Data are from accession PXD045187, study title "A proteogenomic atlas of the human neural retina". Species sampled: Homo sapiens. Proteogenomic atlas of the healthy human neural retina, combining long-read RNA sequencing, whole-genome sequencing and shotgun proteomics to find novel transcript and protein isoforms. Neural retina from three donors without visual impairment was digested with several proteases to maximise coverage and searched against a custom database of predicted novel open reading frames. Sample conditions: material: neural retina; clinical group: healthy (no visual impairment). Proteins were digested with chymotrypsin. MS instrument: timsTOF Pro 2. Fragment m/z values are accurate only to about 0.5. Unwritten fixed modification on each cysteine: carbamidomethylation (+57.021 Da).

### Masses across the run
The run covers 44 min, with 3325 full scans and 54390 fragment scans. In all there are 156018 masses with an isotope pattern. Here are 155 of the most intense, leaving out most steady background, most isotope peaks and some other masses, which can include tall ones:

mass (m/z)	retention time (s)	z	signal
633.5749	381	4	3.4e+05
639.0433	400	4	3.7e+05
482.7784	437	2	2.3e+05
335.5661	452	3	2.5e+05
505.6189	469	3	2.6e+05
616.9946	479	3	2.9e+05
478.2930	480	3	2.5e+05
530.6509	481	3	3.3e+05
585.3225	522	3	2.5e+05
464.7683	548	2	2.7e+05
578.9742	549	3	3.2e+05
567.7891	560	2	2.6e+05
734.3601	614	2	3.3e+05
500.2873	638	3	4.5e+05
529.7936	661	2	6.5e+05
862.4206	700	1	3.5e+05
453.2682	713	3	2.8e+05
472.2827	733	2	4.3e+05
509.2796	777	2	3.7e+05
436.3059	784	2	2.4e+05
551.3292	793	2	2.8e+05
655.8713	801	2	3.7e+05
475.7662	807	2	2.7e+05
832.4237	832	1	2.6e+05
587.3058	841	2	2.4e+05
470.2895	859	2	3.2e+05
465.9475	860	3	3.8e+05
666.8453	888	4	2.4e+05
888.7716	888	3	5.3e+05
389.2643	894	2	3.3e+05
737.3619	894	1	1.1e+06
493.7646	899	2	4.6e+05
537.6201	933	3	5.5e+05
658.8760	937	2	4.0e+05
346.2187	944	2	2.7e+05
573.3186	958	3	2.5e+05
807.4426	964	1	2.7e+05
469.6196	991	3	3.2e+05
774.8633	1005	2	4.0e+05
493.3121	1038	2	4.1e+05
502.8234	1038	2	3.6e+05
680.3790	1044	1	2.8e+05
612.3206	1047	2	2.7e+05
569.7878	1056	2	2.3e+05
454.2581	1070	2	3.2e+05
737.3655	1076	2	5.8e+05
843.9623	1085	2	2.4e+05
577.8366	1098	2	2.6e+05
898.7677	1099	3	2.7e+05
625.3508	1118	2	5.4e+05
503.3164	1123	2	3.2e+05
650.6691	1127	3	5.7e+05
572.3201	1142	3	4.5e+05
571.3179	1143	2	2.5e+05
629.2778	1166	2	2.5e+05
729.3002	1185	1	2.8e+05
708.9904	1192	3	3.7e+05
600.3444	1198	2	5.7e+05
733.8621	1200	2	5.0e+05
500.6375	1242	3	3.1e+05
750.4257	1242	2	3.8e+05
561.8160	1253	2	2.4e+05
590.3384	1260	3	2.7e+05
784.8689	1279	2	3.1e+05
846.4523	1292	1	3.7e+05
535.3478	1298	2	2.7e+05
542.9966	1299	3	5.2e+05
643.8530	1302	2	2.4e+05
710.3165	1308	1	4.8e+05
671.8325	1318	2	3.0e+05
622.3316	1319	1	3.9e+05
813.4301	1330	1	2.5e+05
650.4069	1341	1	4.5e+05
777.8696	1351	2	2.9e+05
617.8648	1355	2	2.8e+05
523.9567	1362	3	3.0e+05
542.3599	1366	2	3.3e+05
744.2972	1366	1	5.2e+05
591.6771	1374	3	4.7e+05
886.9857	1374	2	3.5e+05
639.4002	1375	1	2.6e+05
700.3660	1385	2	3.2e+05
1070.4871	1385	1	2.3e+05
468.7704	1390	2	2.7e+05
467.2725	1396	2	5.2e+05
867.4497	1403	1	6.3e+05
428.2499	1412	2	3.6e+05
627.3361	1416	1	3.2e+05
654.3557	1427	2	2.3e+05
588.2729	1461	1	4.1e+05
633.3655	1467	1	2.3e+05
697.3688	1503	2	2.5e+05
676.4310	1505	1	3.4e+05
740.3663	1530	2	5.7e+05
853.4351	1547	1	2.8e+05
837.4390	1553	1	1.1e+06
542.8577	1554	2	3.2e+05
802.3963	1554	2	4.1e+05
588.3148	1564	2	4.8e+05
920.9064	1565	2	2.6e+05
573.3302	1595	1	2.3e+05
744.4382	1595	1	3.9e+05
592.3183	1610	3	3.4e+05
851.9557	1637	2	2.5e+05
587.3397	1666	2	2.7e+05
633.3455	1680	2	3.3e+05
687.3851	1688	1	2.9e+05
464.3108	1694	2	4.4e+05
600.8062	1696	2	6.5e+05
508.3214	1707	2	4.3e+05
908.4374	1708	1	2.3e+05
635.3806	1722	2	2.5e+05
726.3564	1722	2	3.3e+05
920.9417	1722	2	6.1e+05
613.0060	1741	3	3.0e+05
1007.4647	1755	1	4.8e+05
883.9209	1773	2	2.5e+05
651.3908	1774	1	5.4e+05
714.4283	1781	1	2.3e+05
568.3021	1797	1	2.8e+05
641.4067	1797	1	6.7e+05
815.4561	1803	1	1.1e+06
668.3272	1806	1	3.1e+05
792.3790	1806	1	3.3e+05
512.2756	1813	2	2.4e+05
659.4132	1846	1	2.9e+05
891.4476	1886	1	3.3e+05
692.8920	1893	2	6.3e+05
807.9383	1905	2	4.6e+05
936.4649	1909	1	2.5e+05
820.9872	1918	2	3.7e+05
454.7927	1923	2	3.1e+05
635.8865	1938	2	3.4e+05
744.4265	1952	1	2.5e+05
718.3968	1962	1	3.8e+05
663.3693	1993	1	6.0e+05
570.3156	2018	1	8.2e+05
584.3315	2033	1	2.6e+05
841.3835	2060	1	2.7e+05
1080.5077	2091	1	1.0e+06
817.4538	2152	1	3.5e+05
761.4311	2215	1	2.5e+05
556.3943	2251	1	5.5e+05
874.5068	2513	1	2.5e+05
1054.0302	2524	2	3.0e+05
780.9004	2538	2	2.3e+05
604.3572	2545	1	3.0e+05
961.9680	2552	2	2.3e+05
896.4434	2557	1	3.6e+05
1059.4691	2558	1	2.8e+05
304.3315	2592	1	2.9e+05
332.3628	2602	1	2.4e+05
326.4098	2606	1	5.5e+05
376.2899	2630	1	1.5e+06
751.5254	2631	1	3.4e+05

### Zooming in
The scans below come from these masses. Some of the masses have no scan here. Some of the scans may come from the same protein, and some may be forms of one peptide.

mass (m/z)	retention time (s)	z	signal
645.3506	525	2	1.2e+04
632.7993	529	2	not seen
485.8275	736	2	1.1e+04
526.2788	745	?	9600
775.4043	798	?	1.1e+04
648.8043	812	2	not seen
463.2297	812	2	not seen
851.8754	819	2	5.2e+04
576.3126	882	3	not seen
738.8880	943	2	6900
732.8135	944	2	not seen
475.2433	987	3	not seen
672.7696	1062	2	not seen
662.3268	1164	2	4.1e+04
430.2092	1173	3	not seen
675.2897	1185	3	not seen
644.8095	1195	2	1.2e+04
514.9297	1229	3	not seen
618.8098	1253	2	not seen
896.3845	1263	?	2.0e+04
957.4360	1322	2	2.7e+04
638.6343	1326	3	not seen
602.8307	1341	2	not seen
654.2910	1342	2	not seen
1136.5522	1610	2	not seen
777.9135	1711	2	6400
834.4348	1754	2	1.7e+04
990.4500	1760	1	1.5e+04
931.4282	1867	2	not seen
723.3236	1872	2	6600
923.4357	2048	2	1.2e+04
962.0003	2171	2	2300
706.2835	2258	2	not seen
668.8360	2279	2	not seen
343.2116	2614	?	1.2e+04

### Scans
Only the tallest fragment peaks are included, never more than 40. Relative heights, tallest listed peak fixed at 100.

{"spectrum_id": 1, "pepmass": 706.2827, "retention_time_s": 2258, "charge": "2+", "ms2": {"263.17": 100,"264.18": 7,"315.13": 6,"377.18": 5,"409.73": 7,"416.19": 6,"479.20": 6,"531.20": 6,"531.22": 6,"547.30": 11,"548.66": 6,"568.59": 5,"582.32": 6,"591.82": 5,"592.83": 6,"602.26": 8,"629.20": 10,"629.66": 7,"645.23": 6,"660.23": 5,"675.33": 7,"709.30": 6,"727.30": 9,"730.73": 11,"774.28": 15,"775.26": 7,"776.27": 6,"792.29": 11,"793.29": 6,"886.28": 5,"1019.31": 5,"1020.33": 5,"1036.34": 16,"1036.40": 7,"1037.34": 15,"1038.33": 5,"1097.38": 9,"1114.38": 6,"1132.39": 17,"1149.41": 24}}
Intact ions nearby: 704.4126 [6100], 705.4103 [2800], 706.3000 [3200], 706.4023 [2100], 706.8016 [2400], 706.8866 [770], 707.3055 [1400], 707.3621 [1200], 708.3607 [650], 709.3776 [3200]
Possible sequences:
#1 DFNGNDEEDLPF, high
Source protein: Adapter molecule crk (CRK, P46108)
Explained peaks:
y2: 263.17
b10 or y10: 1149.41
b10-NH3: 1132.39
b9: 1036.34
b7-H2O: 774.28
b7: 792.29
y5-H2O: 602.26
b4-H2O: 416.19
b7 isotope: 793.29
b5-NH3: 531.20
b6-H2O: 645.23
b9-NH3: 1019.31
b3: 377.18

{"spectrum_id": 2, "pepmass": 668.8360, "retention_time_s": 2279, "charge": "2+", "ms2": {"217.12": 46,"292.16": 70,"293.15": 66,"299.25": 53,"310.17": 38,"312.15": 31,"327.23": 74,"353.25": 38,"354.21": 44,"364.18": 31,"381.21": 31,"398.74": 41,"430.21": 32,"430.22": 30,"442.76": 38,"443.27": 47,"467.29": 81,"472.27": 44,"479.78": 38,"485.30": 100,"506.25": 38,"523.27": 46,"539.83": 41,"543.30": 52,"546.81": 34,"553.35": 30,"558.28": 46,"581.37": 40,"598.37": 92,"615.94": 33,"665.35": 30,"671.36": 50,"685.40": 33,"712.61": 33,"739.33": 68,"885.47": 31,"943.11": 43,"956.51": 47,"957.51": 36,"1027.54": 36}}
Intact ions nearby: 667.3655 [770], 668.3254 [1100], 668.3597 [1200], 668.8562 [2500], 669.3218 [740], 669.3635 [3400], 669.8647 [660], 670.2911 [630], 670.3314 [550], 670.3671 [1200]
Possible sequences:
#1 GGVISAISEAAAQY, high
Source protein: Calpain small subunit 1 (CAPNS1, P04632)
Explained peaks:
b6: 485.30
b7: 598.37
b6-H2O: 467.29
b4: 327.23
y2-H2O: 292.16
y7: 739.33
b11: 956.51
y5: 523.27
y2: 310.17
b12: 1027.54
b11 isotope: 957.51
b8: 685.40
y3: 381.21
b10: 885.47

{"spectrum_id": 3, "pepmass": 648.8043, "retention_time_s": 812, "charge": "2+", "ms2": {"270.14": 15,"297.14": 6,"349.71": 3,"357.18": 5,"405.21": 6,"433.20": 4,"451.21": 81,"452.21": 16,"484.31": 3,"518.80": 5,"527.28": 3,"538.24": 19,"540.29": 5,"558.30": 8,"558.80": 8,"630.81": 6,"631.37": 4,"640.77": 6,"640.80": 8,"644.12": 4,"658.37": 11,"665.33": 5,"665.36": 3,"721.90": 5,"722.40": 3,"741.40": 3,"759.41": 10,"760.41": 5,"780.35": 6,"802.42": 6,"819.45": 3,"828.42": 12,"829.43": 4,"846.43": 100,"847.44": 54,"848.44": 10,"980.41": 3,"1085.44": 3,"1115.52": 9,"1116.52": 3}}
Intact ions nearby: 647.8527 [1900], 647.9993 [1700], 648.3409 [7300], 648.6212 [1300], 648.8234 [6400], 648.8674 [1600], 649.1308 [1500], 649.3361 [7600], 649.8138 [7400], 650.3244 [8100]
Possible sequences:
#1 LVRDSSTSPGDY, high
Source protein: Adapter molecule crk (CRK, P46108)
Explained peaks:
b8: 846.43
y4: 451.21
b8 isotope: 847.44
y5: 538.24
y4 isotope: 452.21
b8-H2O: 828.42
b6: 658.37
b7: 759.41
b11: 1115.52
b11^2+: 558.30
y2: 297.14
b7 isotope: 760.41
y4-H2O: 433.20
b4: 484.31
b11 isotope: 1116.52
b7-H2O: 741.40

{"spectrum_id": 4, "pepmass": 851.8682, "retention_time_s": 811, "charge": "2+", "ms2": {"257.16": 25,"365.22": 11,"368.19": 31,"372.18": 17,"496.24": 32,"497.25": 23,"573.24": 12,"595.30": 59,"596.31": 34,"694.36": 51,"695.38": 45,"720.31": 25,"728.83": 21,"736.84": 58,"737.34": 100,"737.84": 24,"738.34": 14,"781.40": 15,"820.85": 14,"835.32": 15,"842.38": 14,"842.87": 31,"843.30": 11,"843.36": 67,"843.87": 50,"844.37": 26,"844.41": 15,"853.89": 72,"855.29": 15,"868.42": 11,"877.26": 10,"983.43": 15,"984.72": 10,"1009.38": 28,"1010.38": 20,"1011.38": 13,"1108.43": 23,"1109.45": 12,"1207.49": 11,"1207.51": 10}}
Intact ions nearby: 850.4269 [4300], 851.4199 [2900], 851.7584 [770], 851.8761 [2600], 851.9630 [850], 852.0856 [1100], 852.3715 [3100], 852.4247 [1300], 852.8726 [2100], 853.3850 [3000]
Possible sequences:
#1 TEHQVVSSDFNSDTH, high
Source protein: Glyceraldehyde-3-phosphate dehydrogenase (GAPDH, P04406)
Explained peaks:
b5: 595.30
y13^2+: 736.84
b6: 694.36
b4: 496.24
b3: 368.19
precursor-H2O^2+: 842.87
y9: 1009.38
y2: 257.16
y6: 720.31
y10: 1108.43
y9 isotope: 1010.38
y3: 372.18
b7: 781.40
y7: 835.32
b9: 983.43
y5: 573.24
y10 isotope: 1109.45
y11: 1207.49
b8: 868.42

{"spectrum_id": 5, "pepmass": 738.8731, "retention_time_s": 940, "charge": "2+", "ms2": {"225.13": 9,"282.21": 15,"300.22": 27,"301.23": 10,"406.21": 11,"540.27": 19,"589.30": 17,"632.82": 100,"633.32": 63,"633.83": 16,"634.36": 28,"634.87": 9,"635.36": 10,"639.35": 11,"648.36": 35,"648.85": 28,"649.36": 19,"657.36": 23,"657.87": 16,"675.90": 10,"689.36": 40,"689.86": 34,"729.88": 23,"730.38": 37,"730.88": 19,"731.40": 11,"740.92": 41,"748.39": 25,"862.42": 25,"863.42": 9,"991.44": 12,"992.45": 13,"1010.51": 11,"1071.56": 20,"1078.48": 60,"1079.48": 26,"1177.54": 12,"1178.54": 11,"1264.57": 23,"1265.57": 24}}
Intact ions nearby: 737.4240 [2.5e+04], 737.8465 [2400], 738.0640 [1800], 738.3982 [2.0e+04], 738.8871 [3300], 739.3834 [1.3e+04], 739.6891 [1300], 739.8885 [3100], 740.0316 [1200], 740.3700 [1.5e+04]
Possible sequences:
#1 VLSVSENSRVSHY, high
Source protein: Adapter molecule crk (CRK, P46108) (or a close relative)
Explained peaks:
y11^2+: 632.82
y9: 1078.48
y12^2+: 689.36
b12^2+: 648.36
b3: 300.22
y9 isotope: 1079.48
y6: 748.39
y7: 862.42
precursor-H2O^2+: 729.88
y11: 1264.57
b10: 1071.56
y10^2+: 589.30
b3-H2O: 282.21
y10: 1177.54
y8: 991.44
y10 isotope: 1178.54
y3: 406.21
y7 isotope: 863.42

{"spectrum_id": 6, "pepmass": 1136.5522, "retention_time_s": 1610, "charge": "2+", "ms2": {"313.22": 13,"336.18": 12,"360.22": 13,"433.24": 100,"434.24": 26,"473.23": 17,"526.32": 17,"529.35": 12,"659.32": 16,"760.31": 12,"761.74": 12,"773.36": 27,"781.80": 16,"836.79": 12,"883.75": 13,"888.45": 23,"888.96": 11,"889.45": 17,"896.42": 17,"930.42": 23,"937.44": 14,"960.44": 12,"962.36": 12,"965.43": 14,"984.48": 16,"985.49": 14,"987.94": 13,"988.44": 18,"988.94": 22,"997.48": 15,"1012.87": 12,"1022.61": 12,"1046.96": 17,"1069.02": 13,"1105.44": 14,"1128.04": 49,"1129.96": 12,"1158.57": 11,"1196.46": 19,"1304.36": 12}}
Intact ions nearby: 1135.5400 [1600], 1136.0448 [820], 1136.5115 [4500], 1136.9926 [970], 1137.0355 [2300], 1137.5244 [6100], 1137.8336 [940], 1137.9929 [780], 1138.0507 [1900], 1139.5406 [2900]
Possible sequences:
#1 ALIGGNQEGSHPQPLGGPEPGPY, fairly high
Source protein: Adapter molecule crk (CRK, P46108)
Explained peaks:
y4: 433.24
precursor-H2O^2+: 1128.04
y8: 773.36
y4 isotope: 434.24
b6: 526.32
y6: 659.32
y10-H2O: 965.43
y20^2+: 987.94
y3: 336.18

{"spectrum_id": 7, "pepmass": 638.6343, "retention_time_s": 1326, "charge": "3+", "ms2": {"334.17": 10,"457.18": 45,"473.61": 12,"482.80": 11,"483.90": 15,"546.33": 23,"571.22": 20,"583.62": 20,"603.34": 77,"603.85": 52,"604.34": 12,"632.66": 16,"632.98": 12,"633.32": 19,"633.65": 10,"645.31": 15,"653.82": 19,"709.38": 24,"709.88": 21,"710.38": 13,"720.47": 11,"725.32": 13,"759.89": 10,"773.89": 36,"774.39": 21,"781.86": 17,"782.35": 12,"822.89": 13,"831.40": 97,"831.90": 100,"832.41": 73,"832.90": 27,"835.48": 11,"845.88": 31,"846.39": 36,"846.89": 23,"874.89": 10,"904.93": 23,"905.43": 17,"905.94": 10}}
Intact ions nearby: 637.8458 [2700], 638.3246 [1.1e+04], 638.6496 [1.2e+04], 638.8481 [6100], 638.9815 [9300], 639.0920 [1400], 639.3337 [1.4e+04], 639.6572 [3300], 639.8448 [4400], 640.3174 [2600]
Possible sequences:
#1 THVRLLDQQNPDEDFS, fairly high
Source protein: Adapter molecule crk (CRK, P46108)
Explained peaks:
b14^2+: 831.40
b10^2+: 603.34
b13^2+: 773.89
y6 or b12^2+: 709.38
b9^2+: 546.33
b15^2+: 904.93
precursor-H2O^3+: 632.66
b6: 720.47
b7: 835.48

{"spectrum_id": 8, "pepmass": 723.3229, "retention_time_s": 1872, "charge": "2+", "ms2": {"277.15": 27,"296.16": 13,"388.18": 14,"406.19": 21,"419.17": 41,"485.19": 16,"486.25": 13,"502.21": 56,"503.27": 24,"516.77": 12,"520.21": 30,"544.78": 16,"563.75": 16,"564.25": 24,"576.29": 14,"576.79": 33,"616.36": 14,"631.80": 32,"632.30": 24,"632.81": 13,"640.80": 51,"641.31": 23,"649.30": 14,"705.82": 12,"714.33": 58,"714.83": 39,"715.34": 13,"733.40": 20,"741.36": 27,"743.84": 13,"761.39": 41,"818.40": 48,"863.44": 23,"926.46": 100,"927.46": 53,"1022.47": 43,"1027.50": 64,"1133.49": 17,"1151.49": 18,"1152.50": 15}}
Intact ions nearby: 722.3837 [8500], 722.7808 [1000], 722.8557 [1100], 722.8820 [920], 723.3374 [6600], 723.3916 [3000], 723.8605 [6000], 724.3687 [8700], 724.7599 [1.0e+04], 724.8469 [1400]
Possible sequences:
#1 DSDTTGKLGFEEF, high
Source protein: Calpain small subunit 1 (CAPNS1, P04632) (or a close relative)
Explained peaks:
y8: 926.46
y9: 1027.50
precursor-H2O^2+: 714.33
b5-H2O: 502.21
y8 isotope: 927.46
b12^2+: 640.80
b8: 818.40
b10: 1022.47
b4: 419.17
b5: 520.21
y2-H2O: 277.15
y6: 741.36
b5-H2O isotope: 503.27
y3-H2O: 406.19
b11: 1151.49
b11-H2O: 1133.49
b11 isotope: 1152.50
b11^2+: 576.29

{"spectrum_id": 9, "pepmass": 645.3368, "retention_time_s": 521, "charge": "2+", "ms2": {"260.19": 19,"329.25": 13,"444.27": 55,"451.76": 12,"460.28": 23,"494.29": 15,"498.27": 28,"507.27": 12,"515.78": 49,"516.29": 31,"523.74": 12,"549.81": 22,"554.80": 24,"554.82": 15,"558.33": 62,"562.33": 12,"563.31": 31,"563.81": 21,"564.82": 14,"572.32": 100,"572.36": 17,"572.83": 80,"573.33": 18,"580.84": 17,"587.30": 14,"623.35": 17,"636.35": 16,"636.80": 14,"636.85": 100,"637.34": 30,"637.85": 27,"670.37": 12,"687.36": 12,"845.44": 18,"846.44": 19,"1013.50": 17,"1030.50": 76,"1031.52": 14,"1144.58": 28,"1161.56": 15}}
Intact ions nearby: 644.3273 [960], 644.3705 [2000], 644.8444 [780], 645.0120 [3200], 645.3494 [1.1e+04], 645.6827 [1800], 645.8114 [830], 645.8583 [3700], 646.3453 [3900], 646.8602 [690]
Possible sequences:
#1 KSLDKDGTGQIQ, high
Source protein: Calpain small subunit 1 (CAPNS1, P04632)
Explained peaks:
b5: 572.32
b10: 1030.50
b4: 444.27
b10^2+: 515.78
y11-NH3: 1144.58
y8: 846.44
y2: 260.19
b8: 845.44
b10-NH3: 1013.50
precursor-H2O^2+: 636.35
y11: 1161.56
b10 isotope: 1031.52
b3: 329.25
b6: 687.36
b9^2+: 451.76
b6-NH3: 670.37

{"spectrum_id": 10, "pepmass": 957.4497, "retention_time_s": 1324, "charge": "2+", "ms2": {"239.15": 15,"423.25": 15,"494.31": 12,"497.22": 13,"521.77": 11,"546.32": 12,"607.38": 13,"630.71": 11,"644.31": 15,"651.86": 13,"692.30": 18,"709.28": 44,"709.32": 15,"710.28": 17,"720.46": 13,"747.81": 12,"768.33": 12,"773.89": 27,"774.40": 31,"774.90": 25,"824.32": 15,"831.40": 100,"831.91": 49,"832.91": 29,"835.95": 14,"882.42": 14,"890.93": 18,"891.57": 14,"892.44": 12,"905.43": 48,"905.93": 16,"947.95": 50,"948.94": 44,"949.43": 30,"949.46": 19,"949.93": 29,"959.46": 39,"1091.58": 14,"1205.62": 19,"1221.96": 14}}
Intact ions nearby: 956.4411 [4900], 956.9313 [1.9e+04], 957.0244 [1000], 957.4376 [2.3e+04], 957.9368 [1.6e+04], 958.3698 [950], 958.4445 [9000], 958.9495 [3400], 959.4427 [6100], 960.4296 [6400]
The same neutral mass as scan 7, in a different charge state and at about the same time. The peaks in common include scan 7's b6, b9^2+, b13^2+ and b14^2+.
Possible sequences:
#1 THVRLLDQQNPDEDFS, high
Source protein: Adapter molecule crk (CRK, P46108)
Explained peaks:
b14^2+: 831.40
b15^2+: 905.43
y6: 709.28
b13^2+: 773.89
b10: 1205.62
b2: 239.15
b9: 1091.58
y4: 497.22
b11^2+: 651.86
b5: 607.38
b6: 720.46
b9^2+: 546.32
b4: 494.31

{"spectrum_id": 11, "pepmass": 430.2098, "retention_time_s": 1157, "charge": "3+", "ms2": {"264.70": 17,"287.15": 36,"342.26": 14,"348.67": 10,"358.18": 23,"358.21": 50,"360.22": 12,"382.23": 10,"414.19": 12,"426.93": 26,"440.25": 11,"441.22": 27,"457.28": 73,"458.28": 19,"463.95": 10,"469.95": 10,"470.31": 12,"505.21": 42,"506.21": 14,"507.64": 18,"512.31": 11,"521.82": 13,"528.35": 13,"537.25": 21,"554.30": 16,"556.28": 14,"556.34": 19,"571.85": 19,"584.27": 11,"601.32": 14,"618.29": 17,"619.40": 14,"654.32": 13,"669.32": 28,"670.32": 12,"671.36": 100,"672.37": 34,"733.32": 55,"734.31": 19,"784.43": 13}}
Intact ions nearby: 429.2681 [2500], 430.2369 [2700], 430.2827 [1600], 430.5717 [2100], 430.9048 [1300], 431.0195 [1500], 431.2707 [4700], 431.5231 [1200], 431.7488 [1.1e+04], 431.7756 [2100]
Possible sequences:
#1 SNRVVDLM(+15.99)AHM, high
Source protein: Glyceraldehyde-3-phosphate dehydrogenase (GAPDH, P04406)
Explained peaks:
b6: 671.36
b4: 457.28
y6: 733.32
y4: 505.21
y2: 287.15
b6 isotope: 672.37
y3 or b3: 358.18
b4 isotope: 458.28
b5: 556.34
y6 isotope: 734.31
y5: 618.29
y4 isotope: 506.21
y10^2+: 601.32
b7: 784.43
b4-NH3: 440.25

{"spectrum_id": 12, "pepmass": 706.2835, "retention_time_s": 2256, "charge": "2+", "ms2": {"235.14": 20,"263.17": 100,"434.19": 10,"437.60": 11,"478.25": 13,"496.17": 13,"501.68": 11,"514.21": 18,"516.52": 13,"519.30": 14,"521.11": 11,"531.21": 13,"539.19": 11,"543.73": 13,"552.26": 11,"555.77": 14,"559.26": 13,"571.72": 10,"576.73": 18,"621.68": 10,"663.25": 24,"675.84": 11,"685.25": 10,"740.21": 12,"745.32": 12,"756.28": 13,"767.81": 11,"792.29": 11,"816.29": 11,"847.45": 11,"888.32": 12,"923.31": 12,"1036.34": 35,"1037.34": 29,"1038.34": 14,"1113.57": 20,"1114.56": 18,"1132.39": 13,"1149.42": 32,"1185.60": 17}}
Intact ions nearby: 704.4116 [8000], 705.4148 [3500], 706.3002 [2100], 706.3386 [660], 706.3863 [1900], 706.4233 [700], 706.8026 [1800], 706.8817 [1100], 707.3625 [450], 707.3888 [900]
Same precursor as scan 1 and at about the same time. The peaks in common include that scan's b7, b9 and y2.
Possible sequences:
#1 DFNGNDEEDLPF, high
Source protein: Adapter molecule crk (CRK, P46108)
Explained peaks:
y2: 263.17
b9: 1036.34
y10 or b10: 1149.42
b9 isotope: 1037.34
b6: 663.25
a2: 235.14
b10-NH3: 1132.39
b5-NH3: 531.21
b7: 792.29
b4: 434.19

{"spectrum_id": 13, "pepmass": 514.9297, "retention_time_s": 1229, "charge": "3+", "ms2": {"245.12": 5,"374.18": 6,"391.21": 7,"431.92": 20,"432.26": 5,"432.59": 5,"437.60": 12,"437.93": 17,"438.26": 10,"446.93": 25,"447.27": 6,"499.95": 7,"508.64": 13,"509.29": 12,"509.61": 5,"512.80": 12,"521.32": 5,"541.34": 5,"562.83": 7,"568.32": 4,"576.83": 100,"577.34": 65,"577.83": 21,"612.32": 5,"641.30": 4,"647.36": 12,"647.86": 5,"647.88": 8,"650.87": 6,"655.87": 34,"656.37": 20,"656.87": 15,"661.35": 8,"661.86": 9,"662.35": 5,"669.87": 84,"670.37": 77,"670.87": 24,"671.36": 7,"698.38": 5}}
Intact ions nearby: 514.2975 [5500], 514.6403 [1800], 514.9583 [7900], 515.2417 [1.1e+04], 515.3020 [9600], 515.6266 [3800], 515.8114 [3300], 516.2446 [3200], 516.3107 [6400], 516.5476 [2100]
Possible sequences:
#1 RIRDKPEEQWW, high
Source protein: Adapter molecule crk (CRK, P46108)
Explained peaks:
b9^2+: 576.83
b10^2+: 669.87
b10^3+: 446.93
precursor-H2O^3+: 509.29
b8^2+: 512.80
y2: 391.21
b4: 541.34

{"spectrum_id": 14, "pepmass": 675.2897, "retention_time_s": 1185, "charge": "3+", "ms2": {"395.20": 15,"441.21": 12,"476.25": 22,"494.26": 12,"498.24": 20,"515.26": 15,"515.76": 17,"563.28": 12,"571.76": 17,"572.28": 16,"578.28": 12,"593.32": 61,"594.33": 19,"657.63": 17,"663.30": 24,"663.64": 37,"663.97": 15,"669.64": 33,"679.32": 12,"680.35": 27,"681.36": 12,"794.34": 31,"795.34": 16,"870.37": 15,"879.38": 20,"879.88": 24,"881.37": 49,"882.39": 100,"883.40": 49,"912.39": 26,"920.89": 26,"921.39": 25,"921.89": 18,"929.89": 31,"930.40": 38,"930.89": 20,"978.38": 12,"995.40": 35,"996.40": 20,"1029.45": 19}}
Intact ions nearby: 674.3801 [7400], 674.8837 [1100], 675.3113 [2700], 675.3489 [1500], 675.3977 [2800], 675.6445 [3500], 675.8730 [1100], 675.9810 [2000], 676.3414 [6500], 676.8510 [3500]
Possible sequences:
#1 EHQVVSSDFNSDTHSSTF, high
Source protein: Glyceraldehyde-3-phosphate dehydrogenase (GAPDH, P04406)
Explained peaks:
b8: 882.39
b5: 593.32
b8 isotope: 883.40
y8: 881.37
y9: 995.40
precursor-H2O^3+: 669.64
y7: 794.34
b17^2+: 929.89
b6: 680.35
b17-H2O^2+: 920.89
b6-NH3: 663.30
b4-H2O: 476.25
y9 isotope: 996.40
y9^2+: 498.24
b16^2+ or y16^2+: 879.38
b9: 1029.45
b5 isotope: 594.33
y10^2+: 571.76
y7 isotope: 795.34
b9^2+: 515.26
b3: 395.20
b16-H2O^2+ or y16-H2O^2+: 870.37
y6: 679.32
y4: 441.21
y5: 578.28
b4: 494.26
b6 isotope: 681.36
y9-NH3: 978.38

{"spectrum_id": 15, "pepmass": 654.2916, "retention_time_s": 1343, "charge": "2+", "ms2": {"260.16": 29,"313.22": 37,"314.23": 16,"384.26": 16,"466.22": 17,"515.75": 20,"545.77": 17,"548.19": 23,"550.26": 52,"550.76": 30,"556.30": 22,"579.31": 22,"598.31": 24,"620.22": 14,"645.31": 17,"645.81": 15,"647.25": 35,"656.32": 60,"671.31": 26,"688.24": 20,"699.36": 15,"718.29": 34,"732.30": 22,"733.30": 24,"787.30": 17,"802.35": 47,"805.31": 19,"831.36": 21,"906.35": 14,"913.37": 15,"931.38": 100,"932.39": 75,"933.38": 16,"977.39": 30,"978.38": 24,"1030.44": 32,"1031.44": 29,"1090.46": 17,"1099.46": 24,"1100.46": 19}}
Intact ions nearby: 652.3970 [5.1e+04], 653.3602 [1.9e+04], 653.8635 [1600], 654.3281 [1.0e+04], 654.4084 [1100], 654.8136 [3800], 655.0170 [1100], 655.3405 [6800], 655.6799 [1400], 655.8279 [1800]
Possible sequences:
#1 AQLAGDDMEVSAT, high
Source protein: Calpain small subunit 1 (CAPNS1, P04632)
Explained peaks:
b9: 931.38
b9 isotope: 932.39
b8: 802.35
b3: 313.22
b10: 1030.44
y3-H2O: 260.16
b7: 671.31
b11-H2O: 1099.46
b6: 556.30
y11-H2O: 1090.46
precursor-H2O^2+: 645.31
b4: 384.26
b9-H2O: 913.37
y9-H2O: 906.35

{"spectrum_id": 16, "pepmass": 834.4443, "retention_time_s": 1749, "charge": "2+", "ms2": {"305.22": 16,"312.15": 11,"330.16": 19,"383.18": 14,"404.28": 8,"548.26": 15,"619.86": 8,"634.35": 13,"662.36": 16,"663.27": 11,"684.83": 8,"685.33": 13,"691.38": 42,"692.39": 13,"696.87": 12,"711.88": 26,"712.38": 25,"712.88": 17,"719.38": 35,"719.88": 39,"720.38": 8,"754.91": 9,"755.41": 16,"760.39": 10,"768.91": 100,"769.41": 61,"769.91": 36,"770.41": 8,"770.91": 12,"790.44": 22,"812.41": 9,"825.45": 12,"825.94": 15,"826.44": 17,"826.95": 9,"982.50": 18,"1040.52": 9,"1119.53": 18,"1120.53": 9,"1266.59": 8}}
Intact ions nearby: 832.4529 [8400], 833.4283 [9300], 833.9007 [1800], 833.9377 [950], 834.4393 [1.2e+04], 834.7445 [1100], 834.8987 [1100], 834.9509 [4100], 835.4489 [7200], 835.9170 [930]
Possible sequences:
#1 LKGGGGGGGGGGGLGGGLGNVL, fairly high
Source protein: Calpain small subunit 1 (CAPNS1, P04632)
Explained peaks:
b21^2+: 768.91
b20^2+: 719.38
b14: 982.50
b11: 755.41
b19^2+: 662.36
precursor-H2O^2+: 825.45
b12: 812.41
b18: 1266.59

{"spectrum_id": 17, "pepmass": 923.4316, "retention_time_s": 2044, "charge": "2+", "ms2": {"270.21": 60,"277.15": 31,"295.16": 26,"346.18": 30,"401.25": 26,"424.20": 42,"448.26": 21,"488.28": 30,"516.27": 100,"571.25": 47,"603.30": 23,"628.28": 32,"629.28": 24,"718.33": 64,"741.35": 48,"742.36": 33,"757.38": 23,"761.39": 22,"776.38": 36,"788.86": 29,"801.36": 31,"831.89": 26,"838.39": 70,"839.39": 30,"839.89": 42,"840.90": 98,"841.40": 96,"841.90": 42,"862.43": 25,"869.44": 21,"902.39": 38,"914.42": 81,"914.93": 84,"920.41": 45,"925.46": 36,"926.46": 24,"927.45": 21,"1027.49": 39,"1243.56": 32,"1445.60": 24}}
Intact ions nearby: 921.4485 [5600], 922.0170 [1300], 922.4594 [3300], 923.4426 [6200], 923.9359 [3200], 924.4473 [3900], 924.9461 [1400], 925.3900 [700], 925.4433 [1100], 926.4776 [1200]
Against scan 8, this peptide measures about 400.22 Da heavier. Recurring here: that scan's y6, y8 and y9. Moved by the same mass, divided by the ion's charge: scan 8's b5 to 920.41 (b9 here), b11^2+ to 776.38 (b15^2+ here), b12^2+ to 840.90 (b16^2+ here).
Possible sequences:
#1 VAVMDSDTTGKLGFEEF, high
Source protein: Calpain small subunit 1 (CAPNS1, P04632)
Explained peaks:
b5: 516.27
b16^2+: 840.90
precursor-H2O^2+: 914.42
y15^2+: 838.39
b7: 718.33
b3: 270.21
y6: 741.35
y4: 571.25
b9: 920.41
y3: 424.20
y9: 1027.49
b9-H2O: 902.39
b15^2+: 776.38
y11: 1243.56
y5: 628.28
b8-H2O: 801.36
a5: 488.28
y14^2+: 788.86
y2: 295.16
b4: 401.25
b16-H2O^2+: 831.89
y8: 926.46
y13: 1445.60
b6: 603.30
y7: 869.44

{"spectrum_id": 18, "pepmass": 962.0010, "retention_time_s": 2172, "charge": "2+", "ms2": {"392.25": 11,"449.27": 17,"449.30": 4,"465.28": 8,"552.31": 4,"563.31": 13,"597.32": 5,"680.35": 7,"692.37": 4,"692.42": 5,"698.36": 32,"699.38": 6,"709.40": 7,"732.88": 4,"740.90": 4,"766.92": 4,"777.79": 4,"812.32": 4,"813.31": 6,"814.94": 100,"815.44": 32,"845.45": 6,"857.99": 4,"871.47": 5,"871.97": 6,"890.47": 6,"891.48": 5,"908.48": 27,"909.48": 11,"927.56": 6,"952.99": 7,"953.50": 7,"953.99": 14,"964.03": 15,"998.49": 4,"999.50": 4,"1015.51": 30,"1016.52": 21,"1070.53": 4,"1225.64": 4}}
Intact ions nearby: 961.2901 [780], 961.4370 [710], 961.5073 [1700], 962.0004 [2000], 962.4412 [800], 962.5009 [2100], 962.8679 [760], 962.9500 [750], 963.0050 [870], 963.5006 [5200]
Possible sequences:
#1 AQPSVNTPLPNLQNGPIY, fairly high
Source protein: Adapter molecule crk (CRK, P46108)
Explained peaks:
b7: 698.36
y9: 1015.51
b9: 908.48
y9 isotope: 1016.52
y4: 449.27
precursor-NH3^2+: 953.99
y5: 563.31
y3: 392.25
b9 isotope: 909.48
b5-H2O: 465.28
b7-H2O: 680.35
precursor-H2O^2+: 952.99
b9-H2O: 890.47
b7 isotope: 699.38
b6: 597.32
y11: 1225.64
y9-NH3: 998.49

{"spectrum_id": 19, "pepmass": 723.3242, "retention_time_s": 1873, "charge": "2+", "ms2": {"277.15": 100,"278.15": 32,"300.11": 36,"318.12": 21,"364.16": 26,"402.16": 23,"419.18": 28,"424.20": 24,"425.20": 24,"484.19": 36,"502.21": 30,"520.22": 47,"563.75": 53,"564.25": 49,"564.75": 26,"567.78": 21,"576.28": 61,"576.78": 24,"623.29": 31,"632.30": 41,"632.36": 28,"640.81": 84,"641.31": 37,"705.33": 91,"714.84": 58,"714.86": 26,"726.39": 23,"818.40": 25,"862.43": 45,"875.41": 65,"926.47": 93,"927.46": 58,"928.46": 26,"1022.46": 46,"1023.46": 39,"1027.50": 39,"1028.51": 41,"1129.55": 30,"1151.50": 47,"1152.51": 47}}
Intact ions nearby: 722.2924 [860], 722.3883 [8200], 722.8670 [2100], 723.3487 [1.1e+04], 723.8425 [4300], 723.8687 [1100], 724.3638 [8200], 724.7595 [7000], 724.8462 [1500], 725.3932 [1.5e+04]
Same precursor as scan 8 and at about the same time. Shared peaks include that scan's b5, b8, b10, b11, b11^2+, b12^2+, y8 and y9.
Possible sequences:
#1 DSDTTGKLGFEEF, high
Source protein: Calpain small subunit 1 (CAPNS1, P04632) (or a close relative)
Explained peaks:
y8: 926.47
b7: 705.33
b12^2+: 640.81
b9: 875.41
b11^2+: 576.28
y8 isotope: 927.46
b5: 520.22
b11: 1151.50
b10: 1022.46
y9: 1027.50
b3-H2O: 300.11
b5-H2O: 502.21
b4: 419.18
b8: 818.40
y3: 424.20
b4-NH3: 402.16
b3: 318.12

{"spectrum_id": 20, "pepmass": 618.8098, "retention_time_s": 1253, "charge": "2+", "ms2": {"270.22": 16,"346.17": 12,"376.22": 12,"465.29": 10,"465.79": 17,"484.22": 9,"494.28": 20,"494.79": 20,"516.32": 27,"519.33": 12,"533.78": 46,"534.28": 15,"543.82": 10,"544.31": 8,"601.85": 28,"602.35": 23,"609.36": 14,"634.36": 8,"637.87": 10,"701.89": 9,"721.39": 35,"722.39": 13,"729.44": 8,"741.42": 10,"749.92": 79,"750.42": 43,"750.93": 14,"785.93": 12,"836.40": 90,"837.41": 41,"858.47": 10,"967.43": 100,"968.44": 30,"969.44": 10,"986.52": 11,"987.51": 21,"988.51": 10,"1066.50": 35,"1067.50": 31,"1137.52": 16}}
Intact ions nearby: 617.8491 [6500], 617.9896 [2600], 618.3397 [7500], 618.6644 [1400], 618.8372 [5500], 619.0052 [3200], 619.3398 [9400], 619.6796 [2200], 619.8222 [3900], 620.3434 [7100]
Against scan 17, this peptide measures about 609.24 Da lighter. Shared peaks include scan 17's b3 and b5. Shifted by that mass, divided by the ion's charge: that scan's y11 to 634.36 (y6 here), y13 to 836.40 (y8 here), y14^2+ to 484.22 (y9^2+ here), y15^2+ to 533.78 (y10^2+ here).
Possible sequences:
#1 VAVMDSDTTGKL, high
Source protein: Calpain small subunit 1 (CAPNS1, P04632)
Explained peaks:
y9: 967.43
y8: 836.40
y10^2+: 533.78
y8 isotope: 837.41
y10: 1066.50
y7: 721.39
y9 isotope: 968.44
b5: 516.32
b3: 270.22
y11: 1137.52
y7 isotope: 722.39
y5: 519.33
y9^2+: 484.22
y6: 634.36

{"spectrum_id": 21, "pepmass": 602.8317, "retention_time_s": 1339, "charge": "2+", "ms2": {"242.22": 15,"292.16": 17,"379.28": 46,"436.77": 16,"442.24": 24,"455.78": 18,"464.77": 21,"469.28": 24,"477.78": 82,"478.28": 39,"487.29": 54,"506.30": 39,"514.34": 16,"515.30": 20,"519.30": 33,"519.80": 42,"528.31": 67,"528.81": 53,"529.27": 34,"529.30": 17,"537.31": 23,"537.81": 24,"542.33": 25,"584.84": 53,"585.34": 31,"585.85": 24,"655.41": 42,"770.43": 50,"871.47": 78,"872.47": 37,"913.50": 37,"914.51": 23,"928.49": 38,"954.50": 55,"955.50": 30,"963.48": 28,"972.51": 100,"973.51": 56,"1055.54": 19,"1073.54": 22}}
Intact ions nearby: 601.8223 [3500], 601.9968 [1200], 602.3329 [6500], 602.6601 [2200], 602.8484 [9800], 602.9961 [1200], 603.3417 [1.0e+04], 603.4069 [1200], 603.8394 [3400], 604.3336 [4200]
Possible sequences:
#1 KIHYLDTTTL, high
Source protein: Adapter molecule crk (CRK, P46108) (or a close relative)
Explained peaks:
b8: 972.51
b7: 871.47
b8 isotope: 973.51
b8-H2O: 954.50
b6: 770.43
b3: 379.28
b5: 655.41
b7 isotope: 872.47
y8: 963.48
b4: 542.33
b9^2+: 537.31
b9: 1073.54
b9-H2O: 1055.54
a4: 514.34
b2: 242.22

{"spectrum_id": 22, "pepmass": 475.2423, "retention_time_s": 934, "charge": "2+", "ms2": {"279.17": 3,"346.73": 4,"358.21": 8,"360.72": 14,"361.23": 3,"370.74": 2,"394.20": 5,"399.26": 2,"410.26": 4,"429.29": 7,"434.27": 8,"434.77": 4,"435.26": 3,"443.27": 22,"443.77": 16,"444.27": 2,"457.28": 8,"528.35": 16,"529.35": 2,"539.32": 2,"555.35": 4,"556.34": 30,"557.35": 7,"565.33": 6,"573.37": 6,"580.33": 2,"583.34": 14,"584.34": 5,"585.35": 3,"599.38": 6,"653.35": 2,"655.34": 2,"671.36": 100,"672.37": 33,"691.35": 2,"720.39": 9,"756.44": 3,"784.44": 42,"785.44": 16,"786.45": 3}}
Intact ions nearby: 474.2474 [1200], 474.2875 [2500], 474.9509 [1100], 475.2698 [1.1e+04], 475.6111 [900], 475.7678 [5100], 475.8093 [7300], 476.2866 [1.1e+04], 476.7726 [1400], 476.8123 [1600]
Relative to scan 11, this peptide measures about 339.14 Da lighter. Shared peaks include scan 11's b4, b5, b6 and b7. Shifted by that mass: that scan's y5 to 279.17 (y2 here), y6 to 394.20 (y3 here).
Possible sequences:
#1 SNRVVDLM(+15.99), high
Source protein: Glyceraldehyde-3-phosphate dehydrogenase (GAPDH, P04406)
Explained peaks:
b6: 671.36
b7: 784.44
b6 isotope: 672.37
b5: 556.34
b7 isotope: 785.44
a5: 528.35
b3: 358.21
b4: 457.28
a4: 429.29
b5 isotope: 557.35
y3: 394.20
y2: 279.17
a7: 756.44
b5-NH3: 539.32
b6-H2O: 653.35

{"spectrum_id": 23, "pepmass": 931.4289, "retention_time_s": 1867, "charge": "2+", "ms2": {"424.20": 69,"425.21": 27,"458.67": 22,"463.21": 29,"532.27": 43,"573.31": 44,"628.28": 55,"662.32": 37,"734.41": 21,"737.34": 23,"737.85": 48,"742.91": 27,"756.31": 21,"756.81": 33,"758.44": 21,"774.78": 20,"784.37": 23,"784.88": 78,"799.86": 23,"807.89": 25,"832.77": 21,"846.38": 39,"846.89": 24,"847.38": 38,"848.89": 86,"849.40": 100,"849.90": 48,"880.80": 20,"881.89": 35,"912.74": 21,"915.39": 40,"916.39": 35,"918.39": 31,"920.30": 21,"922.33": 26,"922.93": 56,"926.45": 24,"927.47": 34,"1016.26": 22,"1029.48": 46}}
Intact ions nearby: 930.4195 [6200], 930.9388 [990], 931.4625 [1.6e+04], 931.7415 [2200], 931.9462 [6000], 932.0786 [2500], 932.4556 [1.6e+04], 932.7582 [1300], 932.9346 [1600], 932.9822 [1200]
Compared with scan 17, the neutral mass is about 15.99 Da heavier. The peaks in common include scan 17's y3, y5 and y8. Shifted by that mass, divided by the ion's charge: scan 17's b5 to 532.27, b7 to 734.41, b15^2+ to 784.37, y15^2+ to 846.38.
Possible sequences:
#1 VAVM(+15.99)DSDTTGKLGFEEF, low
#2 VSVMDSDTTGKLGFEEF, low
Source protein: Calpain small subunit 1 (CAPNS1, P04632), if the peptide is right
Explained peaks, taking the likeliest candidate:
y3: 424.20
y5: 628.28
b5: 532.27
y15^2+: 846.38
y16^2+: 881.89
y3 isotope: 425.21
precursor-H2O^2+: 922.33
y8: 926.45
b15^2+: 784.37
b7: 734.41

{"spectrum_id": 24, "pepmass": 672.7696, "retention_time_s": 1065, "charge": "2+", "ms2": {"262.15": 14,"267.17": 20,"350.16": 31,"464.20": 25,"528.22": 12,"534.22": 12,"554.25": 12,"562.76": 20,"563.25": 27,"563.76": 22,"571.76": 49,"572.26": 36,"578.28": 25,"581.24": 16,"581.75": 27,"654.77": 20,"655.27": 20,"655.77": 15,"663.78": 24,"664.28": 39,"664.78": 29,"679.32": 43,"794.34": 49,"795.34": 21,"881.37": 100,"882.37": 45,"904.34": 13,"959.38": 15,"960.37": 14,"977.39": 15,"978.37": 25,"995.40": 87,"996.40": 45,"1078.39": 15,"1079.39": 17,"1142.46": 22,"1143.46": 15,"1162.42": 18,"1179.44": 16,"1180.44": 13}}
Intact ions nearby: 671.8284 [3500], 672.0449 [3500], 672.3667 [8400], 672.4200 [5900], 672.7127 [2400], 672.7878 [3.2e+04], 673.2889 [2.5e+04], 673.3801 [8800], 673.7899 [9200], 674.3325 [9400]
Against scan 14, the neutral mass is about 679.32 Da lighter. Shared peaks include scan 14's y5, y6, y7, y8, y9 and y10^2+. Moved by the same mass: scan 14's b9 to 350.16 (b3 here).
Possible sequences:
#1 SDFNSDTHSSTF, high
Source protein: Glyceraldehyde-3-phosphate dehydrogenase (GAPDH, P04406)
Explained peaks:
y8: 881.37
y9: 995.40
y10^2+: 571.76
y7: 794.34
y8 isotope: 882.37
y9 isotope: 996.40
y6: 679.32
b3: 350.16
y5: 578.28
b4: 464.20
y9-NH3: 978.37
precursor-H2O^2+: 663.78
y10: 1142.46
y7 isotope: 795.34
y10-H2O^2+: 562.76
y2: 267.17
b11-NH3: 1162.42
b11: 1179.44
y9-H2O: 977.39
b10: 1078.39
y10 isotope: 1143.46
b8: 904.34
b11 isotope: 1180.44
b5-NH3: 534.22

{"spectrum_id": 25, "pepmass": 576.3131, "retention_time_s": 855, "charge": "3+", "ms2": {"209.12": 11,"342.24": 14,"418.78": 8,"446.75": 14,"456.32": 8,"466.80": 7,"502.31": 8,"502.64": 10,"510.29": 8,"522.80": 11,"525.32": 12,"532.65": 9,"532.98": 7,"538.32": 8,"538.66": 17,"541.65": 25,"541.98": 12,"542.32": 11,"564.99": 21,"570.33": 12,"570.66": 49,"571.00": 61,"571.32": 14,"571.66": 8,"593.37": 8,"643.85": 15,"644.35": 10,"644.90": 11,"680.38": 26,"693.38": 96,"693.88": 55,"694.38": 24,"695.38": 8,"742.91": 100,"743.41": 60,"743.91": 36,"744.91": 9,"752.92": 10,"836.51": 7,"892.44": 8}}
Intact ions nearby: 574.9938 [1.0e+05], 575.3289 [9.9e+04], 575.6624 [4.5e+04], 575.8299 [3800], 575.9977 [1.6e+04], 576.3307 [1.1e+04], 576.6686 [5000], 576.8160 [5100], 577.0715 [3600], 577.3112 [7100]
Possible sequences:
#1 NKVVTRHPDLKTDGF, high
Source protein: Calpain small subunit 1 (CAPNS1, P04632)
Explained peaks:
y13^2+: 742.91
y12^2+: 693.38
precursor-H2O^3+: 570.66
y6: 680.38
y14^3+: 538.66
y11^2+: 643.85
y8^2+: 446.75
b3: 342.24
b5-NH3: 525.32
b5: 542.32
b13^2+: 752.92
b13^3+: 502.64
y8: 892.44
y10^2+: 593.37
b8^2+: 466.80

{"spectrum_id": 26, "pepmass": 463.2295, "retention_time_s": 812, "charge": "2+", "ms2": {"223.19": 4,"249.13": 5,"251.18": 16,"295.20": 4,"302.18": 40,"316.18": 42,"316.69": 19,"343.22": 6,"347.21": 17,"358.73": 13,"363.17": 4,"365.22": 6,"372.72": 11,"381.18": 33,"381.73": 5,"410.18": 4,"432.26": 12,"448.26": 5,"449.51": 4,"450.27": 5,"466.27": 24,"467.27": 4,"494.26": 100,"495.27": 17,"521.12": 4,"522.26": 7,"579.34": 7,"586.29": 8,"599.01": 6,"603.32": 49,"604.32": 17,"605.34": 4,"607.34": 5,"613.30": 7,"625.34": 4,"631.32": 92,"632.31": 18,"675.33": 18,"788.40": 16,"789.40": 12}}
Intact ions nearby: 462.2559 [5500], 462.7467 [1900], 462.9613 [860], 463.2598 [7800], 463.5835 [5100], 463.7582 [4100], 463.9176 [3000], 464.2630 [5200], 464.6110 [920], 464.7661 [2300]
Possible sequences:
#1 HLNEHLY, high
Source protein: Calpain small subunit 1 (CAPNS1, P04632)
Explained peaks:
b4: 494.26
b5: 631.32
b5^2+: 316.18
a4: 466.27
y5: 675.33
b5 isotope: 632.31
b3-H2O: 347.21
b4 isotope: 495.27
y6: 788.40
b2: 251.18
y3: 432.26
b6^2+: 372.72
b5-H2O: 613.30
b3: 365.22
a2: 223.19
y2: 295.20

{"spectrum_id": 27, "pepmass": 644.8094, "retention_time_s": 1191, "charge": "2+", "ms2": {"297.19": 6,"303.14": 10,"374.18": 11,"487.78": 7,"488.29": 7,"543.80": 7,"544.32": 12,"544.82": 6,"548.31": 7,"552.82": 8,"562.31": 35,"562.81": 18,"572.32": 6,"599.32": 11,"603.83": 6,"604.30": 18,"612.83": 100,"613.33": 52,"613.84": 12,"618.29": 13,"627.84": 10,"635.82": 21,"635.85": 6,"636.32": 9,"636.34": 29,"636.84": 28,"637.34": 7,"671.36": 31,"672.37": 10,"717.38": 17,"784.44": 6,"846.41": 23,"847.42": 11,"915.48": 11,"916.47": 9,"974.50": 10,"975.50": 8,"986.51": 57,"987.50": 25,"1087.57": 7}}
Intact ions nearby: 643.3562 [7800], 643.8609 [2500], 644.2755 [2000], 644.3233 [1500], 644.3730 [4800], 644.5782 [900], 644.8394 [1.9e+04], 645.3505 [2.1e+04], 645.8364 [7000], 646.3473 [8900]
Same neutral mass as scan 11, at another charge. A modification may sit on another residue here, which would move the fragments between the two sites. Recurring here: scan 11's b6, b7 and y5.
Possible sequences:
#1 SNRVVDLMAHM(+15.99), fairly high
Source protein: Glyceraldehyde-3-phosphate dehydrogenase (GAPDH, P04406)
Explained peaks:
b9: 986.51
b10^2+: 562.31
b6: 671.36
b9 isotope: 987.50
precursor-H2O^2+: 635.82
y5: 618.29
y9^2+: 544.32
b8: 915.48
y3: 374.18
b6 isotope: 672.37
y2: 303.14
y9: 1087.57
b7: 784.44

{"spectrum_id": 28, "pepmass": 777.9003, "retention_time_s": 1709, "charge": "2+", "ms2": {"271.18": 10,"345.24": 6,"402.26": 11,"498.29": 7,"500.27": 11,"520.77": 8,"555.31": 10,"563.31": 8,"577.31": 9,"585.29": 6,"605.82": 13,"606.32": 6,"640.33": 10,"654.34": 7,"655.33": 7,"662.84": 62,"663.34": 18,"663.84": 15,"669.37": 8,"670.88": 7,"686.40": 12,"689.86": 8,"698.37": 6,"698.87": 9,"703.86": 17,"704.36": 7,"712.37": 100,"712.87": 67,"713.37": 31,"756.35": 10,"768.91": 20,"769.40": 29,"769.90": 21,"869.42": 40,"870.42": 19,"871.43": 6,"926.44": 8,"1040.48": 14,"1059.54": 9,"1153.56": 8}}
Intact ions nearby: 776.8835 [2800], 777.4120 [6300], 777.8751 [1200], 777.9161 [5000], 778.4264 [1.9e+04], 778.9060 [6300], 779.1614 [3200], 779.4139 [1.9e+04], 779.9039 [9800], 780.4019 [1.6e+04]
Compared with scan 16, the neutral mass is about 113.09 Da lighter. Moved by the same mass, divided by the ion's charge: that scan's b14 to 869.42 (b13 here), b18 to 1153.56 (b17 here), b19^2+ to 605.82 (b18^2+ here), b20^2+ to 662.84 (b19^2+ here), b21^2+ to 712.37 (b20^2+ here).
Possible sequences:
#1 KGGGGGGGGGGGLGGGLGNVL, high
Source protein: Calpain small subunit 1 (CAPNS1, P04632)
Explained peaks:
b20^2+: 712.37
b19^2+: 662.84
b13: 869.42
precursor-H2O^2+: 768.91
b13 isotope: 870.42
b16: 1040.48
b18^2+: 605.82
y8: 686.40
y4: 402.26
a8: 500.27
b12: 756.35
y6-NH3: 555.31
b17^2+: 577.31
y8-NH3: 669.37
b17: 1153.56
b14: 926.44
b16^2+: 520.77
y5-NH3: 498.29
y3: 345.24
b9: 585.29

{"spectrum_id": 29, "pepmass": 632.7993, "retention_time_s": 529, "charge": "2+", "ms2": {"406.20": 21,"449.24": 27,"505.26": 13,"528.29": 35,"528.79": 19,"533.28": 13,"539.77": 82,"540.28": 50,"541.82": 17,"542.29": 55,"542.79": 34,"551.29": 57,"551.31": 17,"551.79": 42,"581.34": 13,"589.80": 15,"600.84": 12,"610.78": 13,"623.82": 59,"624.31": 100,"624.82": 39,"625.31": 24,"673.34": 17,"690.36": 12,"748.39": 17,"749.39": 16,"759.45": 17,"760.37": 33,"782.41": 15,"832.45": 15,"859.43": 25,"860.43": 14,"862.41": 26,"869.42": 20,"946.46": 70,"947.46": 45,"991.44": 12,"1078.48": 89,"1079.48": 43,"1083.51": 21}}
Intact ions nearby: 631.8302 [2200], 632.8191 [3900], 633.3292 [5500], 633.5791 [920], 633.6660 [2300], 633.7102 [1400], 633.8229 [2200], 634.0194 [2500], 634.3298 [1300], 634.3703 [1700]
Against scan 5, this peptide measures about 212.15 Da lighter. The peaks in common include scan 5's y3, y6, y7, y8 and y9. Moved by the same mass, divided by the ion's charge: scan 5's b10 to 859.43 (b8 here), b12^2+ to 542.29 (b10^2+ here).
Possible sequences:
#1 SVSENSRVSHY, high
Source protein: Adapter molecule crk (CRK, P46108) (or a close relative)
Explained peaks:
y9: 1078.48
y9^2+: 539.77
b9: 946.46
precursor-H2O^2+: 623.82
b10^2+: 542.29
b9 isotope: 947.46
y9 isotope: 1079.48
b7: 760.37
y7: 862.41
b8: 859.43
y3: 406.20
b10: 1083.51
y6: 748.39
b8 isotope: 860.43
y4: 505.26
y8: 991.44

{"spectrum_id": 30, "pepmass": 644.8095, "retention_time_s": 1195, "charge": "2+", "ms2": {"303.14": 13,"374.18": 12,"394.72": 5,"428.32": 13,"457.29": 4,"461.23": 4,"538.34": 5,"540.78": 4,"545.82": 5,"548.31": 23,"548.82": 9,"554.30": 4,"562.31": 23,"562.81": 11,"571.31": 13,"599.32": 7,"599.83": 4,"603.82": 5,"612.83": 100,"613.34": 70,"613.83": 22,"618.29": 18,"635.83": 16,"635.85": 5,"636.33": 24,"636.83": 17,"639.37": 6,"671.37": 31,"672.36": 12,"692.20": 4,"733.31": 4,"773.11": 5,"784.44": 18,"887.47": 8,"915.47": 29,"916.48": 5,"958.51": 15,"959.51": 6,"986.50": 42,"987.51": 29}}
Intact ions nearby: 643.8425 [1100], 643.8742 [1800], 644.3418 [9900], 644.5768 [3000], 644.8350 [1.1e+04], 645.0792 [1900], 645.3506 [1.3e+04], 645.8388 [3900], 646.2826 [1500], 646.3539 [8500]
The same precursor as scan 27 and at about the same time. Shared peaks include scan 27's b6, b7, b8, b9, b10^2+, y2, y3 and y5.
Possible sequences:
#1 SNRVVDLMAHM(+15.99), high
Source protein: Glyceraldehyde-3-phosphate dehydrogenase (GAPDH, P04406)
Explained peaks:
b9: 986.50
b6: 671.37
b9 isotope: 987.51
b8: 915.47
b10^2+: 562.31
b7: 784.44
y5: 618.29
precursor-H2O^2+: 635.83
a9: 958.51
y2: 303.14
y3: 374.18
b6 isotope: 672.36
a8: 887.47
b8 isotope: 916.48
b5-H2O: 538.34
b4: 457.29
y6: 733.31

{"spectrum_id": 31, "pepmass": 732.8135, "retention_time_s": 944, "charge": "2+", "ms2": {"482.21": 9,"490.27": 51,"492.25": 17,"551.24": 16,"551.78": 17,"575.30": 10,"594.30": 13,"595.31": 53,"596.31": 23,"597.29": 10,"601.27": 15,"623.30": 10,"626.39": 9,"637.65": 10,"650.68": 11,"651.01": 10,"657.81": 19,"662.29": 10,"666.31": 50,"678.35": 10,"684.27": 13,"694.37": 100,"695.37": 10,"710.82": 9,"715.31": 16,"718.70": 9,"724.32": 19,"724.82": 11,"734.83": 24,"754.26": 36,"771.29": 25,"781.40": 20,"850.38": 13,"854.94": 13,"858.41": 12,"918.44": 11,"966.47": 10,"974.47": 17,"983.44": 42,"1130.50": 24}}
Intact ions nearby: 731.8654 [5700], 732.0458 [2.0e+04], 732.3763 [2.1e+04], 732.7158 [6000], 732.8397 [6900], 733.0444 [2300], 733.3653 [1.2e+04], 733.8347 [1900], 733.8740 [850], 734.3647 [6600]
Against scan 4, this peptide measures about 238.11 Da lighter. Shared peaks include that scan's b5, b6, b7 and b9. Shifted by that mass: that scan's y6 to 482.21 (y4 here), y9 to 771.29 (y7 here).
Possible sequences:
#1 TEHQVVSSDFNSD, high
Source protein: Glyceraldehyde-3-phosphate dehydrogenase (GAPDH, P04406)
Explained peaks:
b6: 694.37
b5: 595.31
b12^2+: 666.31
b9: 983.44
y7-NH3: 754.26
y7: 771.29
b10: 1130.50
b5 isotope: 596.31
b7: 781.40
y6: 684.27
b8-H2O: 850.38
b6 isotope: 695.37
b9-NH3: 966.47
y4: 482.21

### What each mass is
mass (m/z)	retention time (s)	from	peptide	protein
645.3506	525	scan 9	KSLDKDGTGQIQ	CAPNS1
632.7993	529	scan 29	SVSENSRVSHY	CRK (or a close relative)
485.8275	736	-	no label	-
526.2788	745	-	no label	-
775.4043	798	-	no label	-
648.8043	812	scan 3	LVRDSSTSPGDY	CRK
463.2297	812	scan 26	HLNEHLY	CAPNS1
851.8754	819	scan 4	TEHQVVSSDFNSDTH	GAPDH
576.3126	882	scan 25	NKVVTRHPDLKTDGF	CAPNS1
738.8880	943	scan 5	VLSVSENSRVSHY	CRK (or a close relative)
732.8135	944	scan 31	TEHQVVSSDFNSD	GAPDH
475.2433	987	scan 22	SNRVVDLM(+15.99)	GAPDH
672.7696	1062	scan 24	SDFNSDTHSSTF	GAPDH
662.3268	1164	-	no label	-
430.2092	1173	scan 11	SNRVVDLM(+15.99)AHM	GAPDH
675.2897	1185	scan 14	EHQVVSSDFNSDTHSSTF	GAPDH
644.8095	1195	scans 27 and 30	SNRVVDLMAHM(+15.99)	GAPDH
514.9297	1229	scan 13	RIRDKPEEQWW	CRK
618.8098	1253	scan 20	VAVMDSDTTGKL	CAPNS1
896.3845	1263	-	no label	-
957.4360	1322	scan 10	THVRLLDQQNPDEDFS	CRK
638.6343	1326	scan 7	THVRLLDQQNPDEDFS	CRK
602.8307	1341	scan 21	KIHYLDTTTL	CRK (or a close relative)
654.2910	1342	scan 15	AQLAGDDMEVSAT	CAPNS1
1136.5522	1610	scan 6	ALIGGNQEGSHPQPLGGPEPGPY	CRK
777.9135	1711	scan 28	KGGGGGGGGGGGLGGGLGNVL	CAPNS1
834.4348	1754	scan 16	LKGGGGGGGGGGGLGGGLGNVL	CAPNS1
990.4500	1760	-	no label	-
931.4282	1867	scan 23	VAVM(+15.99)DSDTTGKLGFEEF (uncertain)	CAPNS1, if the peptide is right
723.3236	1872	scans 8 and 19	DSDTTGKLGFEEF	CAPNS1 (or a close relative)
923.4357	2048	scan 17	VAVMDSDTTGKLGFEEF	CAPNS1
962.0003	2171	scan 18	AQPSVNTPLPNLQNGPIY	CRK
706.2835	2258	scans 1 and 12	DFNGNDEEDLPF	CRK
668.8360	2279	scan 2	GGVISAISEAAAQY	CAPNS1
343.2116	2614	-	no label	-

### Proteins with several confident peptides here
- Scans 1, 3, 5, 6, 7, 10, 12, 13, 18, 21 and 29: 9 peptides of Adapter molecule crk (CRK, P46108). These scans cover residues 36-60, 105-114, 142-153, 160-170, 199-239 and 289-304 of its 304 residues. 3 of the peptides could also come from a close relative.
- Scans 2, 8, 9, 15, 16, 17, 19, 20, 25, 26 and 28: 10 peptides of Calpain small subunit 1 (CAPNS1, P04632). These scans cover residues 8-29, 63-76, 106-118, 125-139, 148-164, 204-210 and 244-255 of its 268 residues. 1 of the peptides could also come from a close relative. Scan 23 may belong here too.
- Scans 4, 11, 14, 22, 24, 27, 30 and 31: 6 peptides of Glyceraldehyde-3-phosphate dehydrogenase (GAPDH, P04406). These scans cover residues 277-295 and 321-331 of its 335 residues.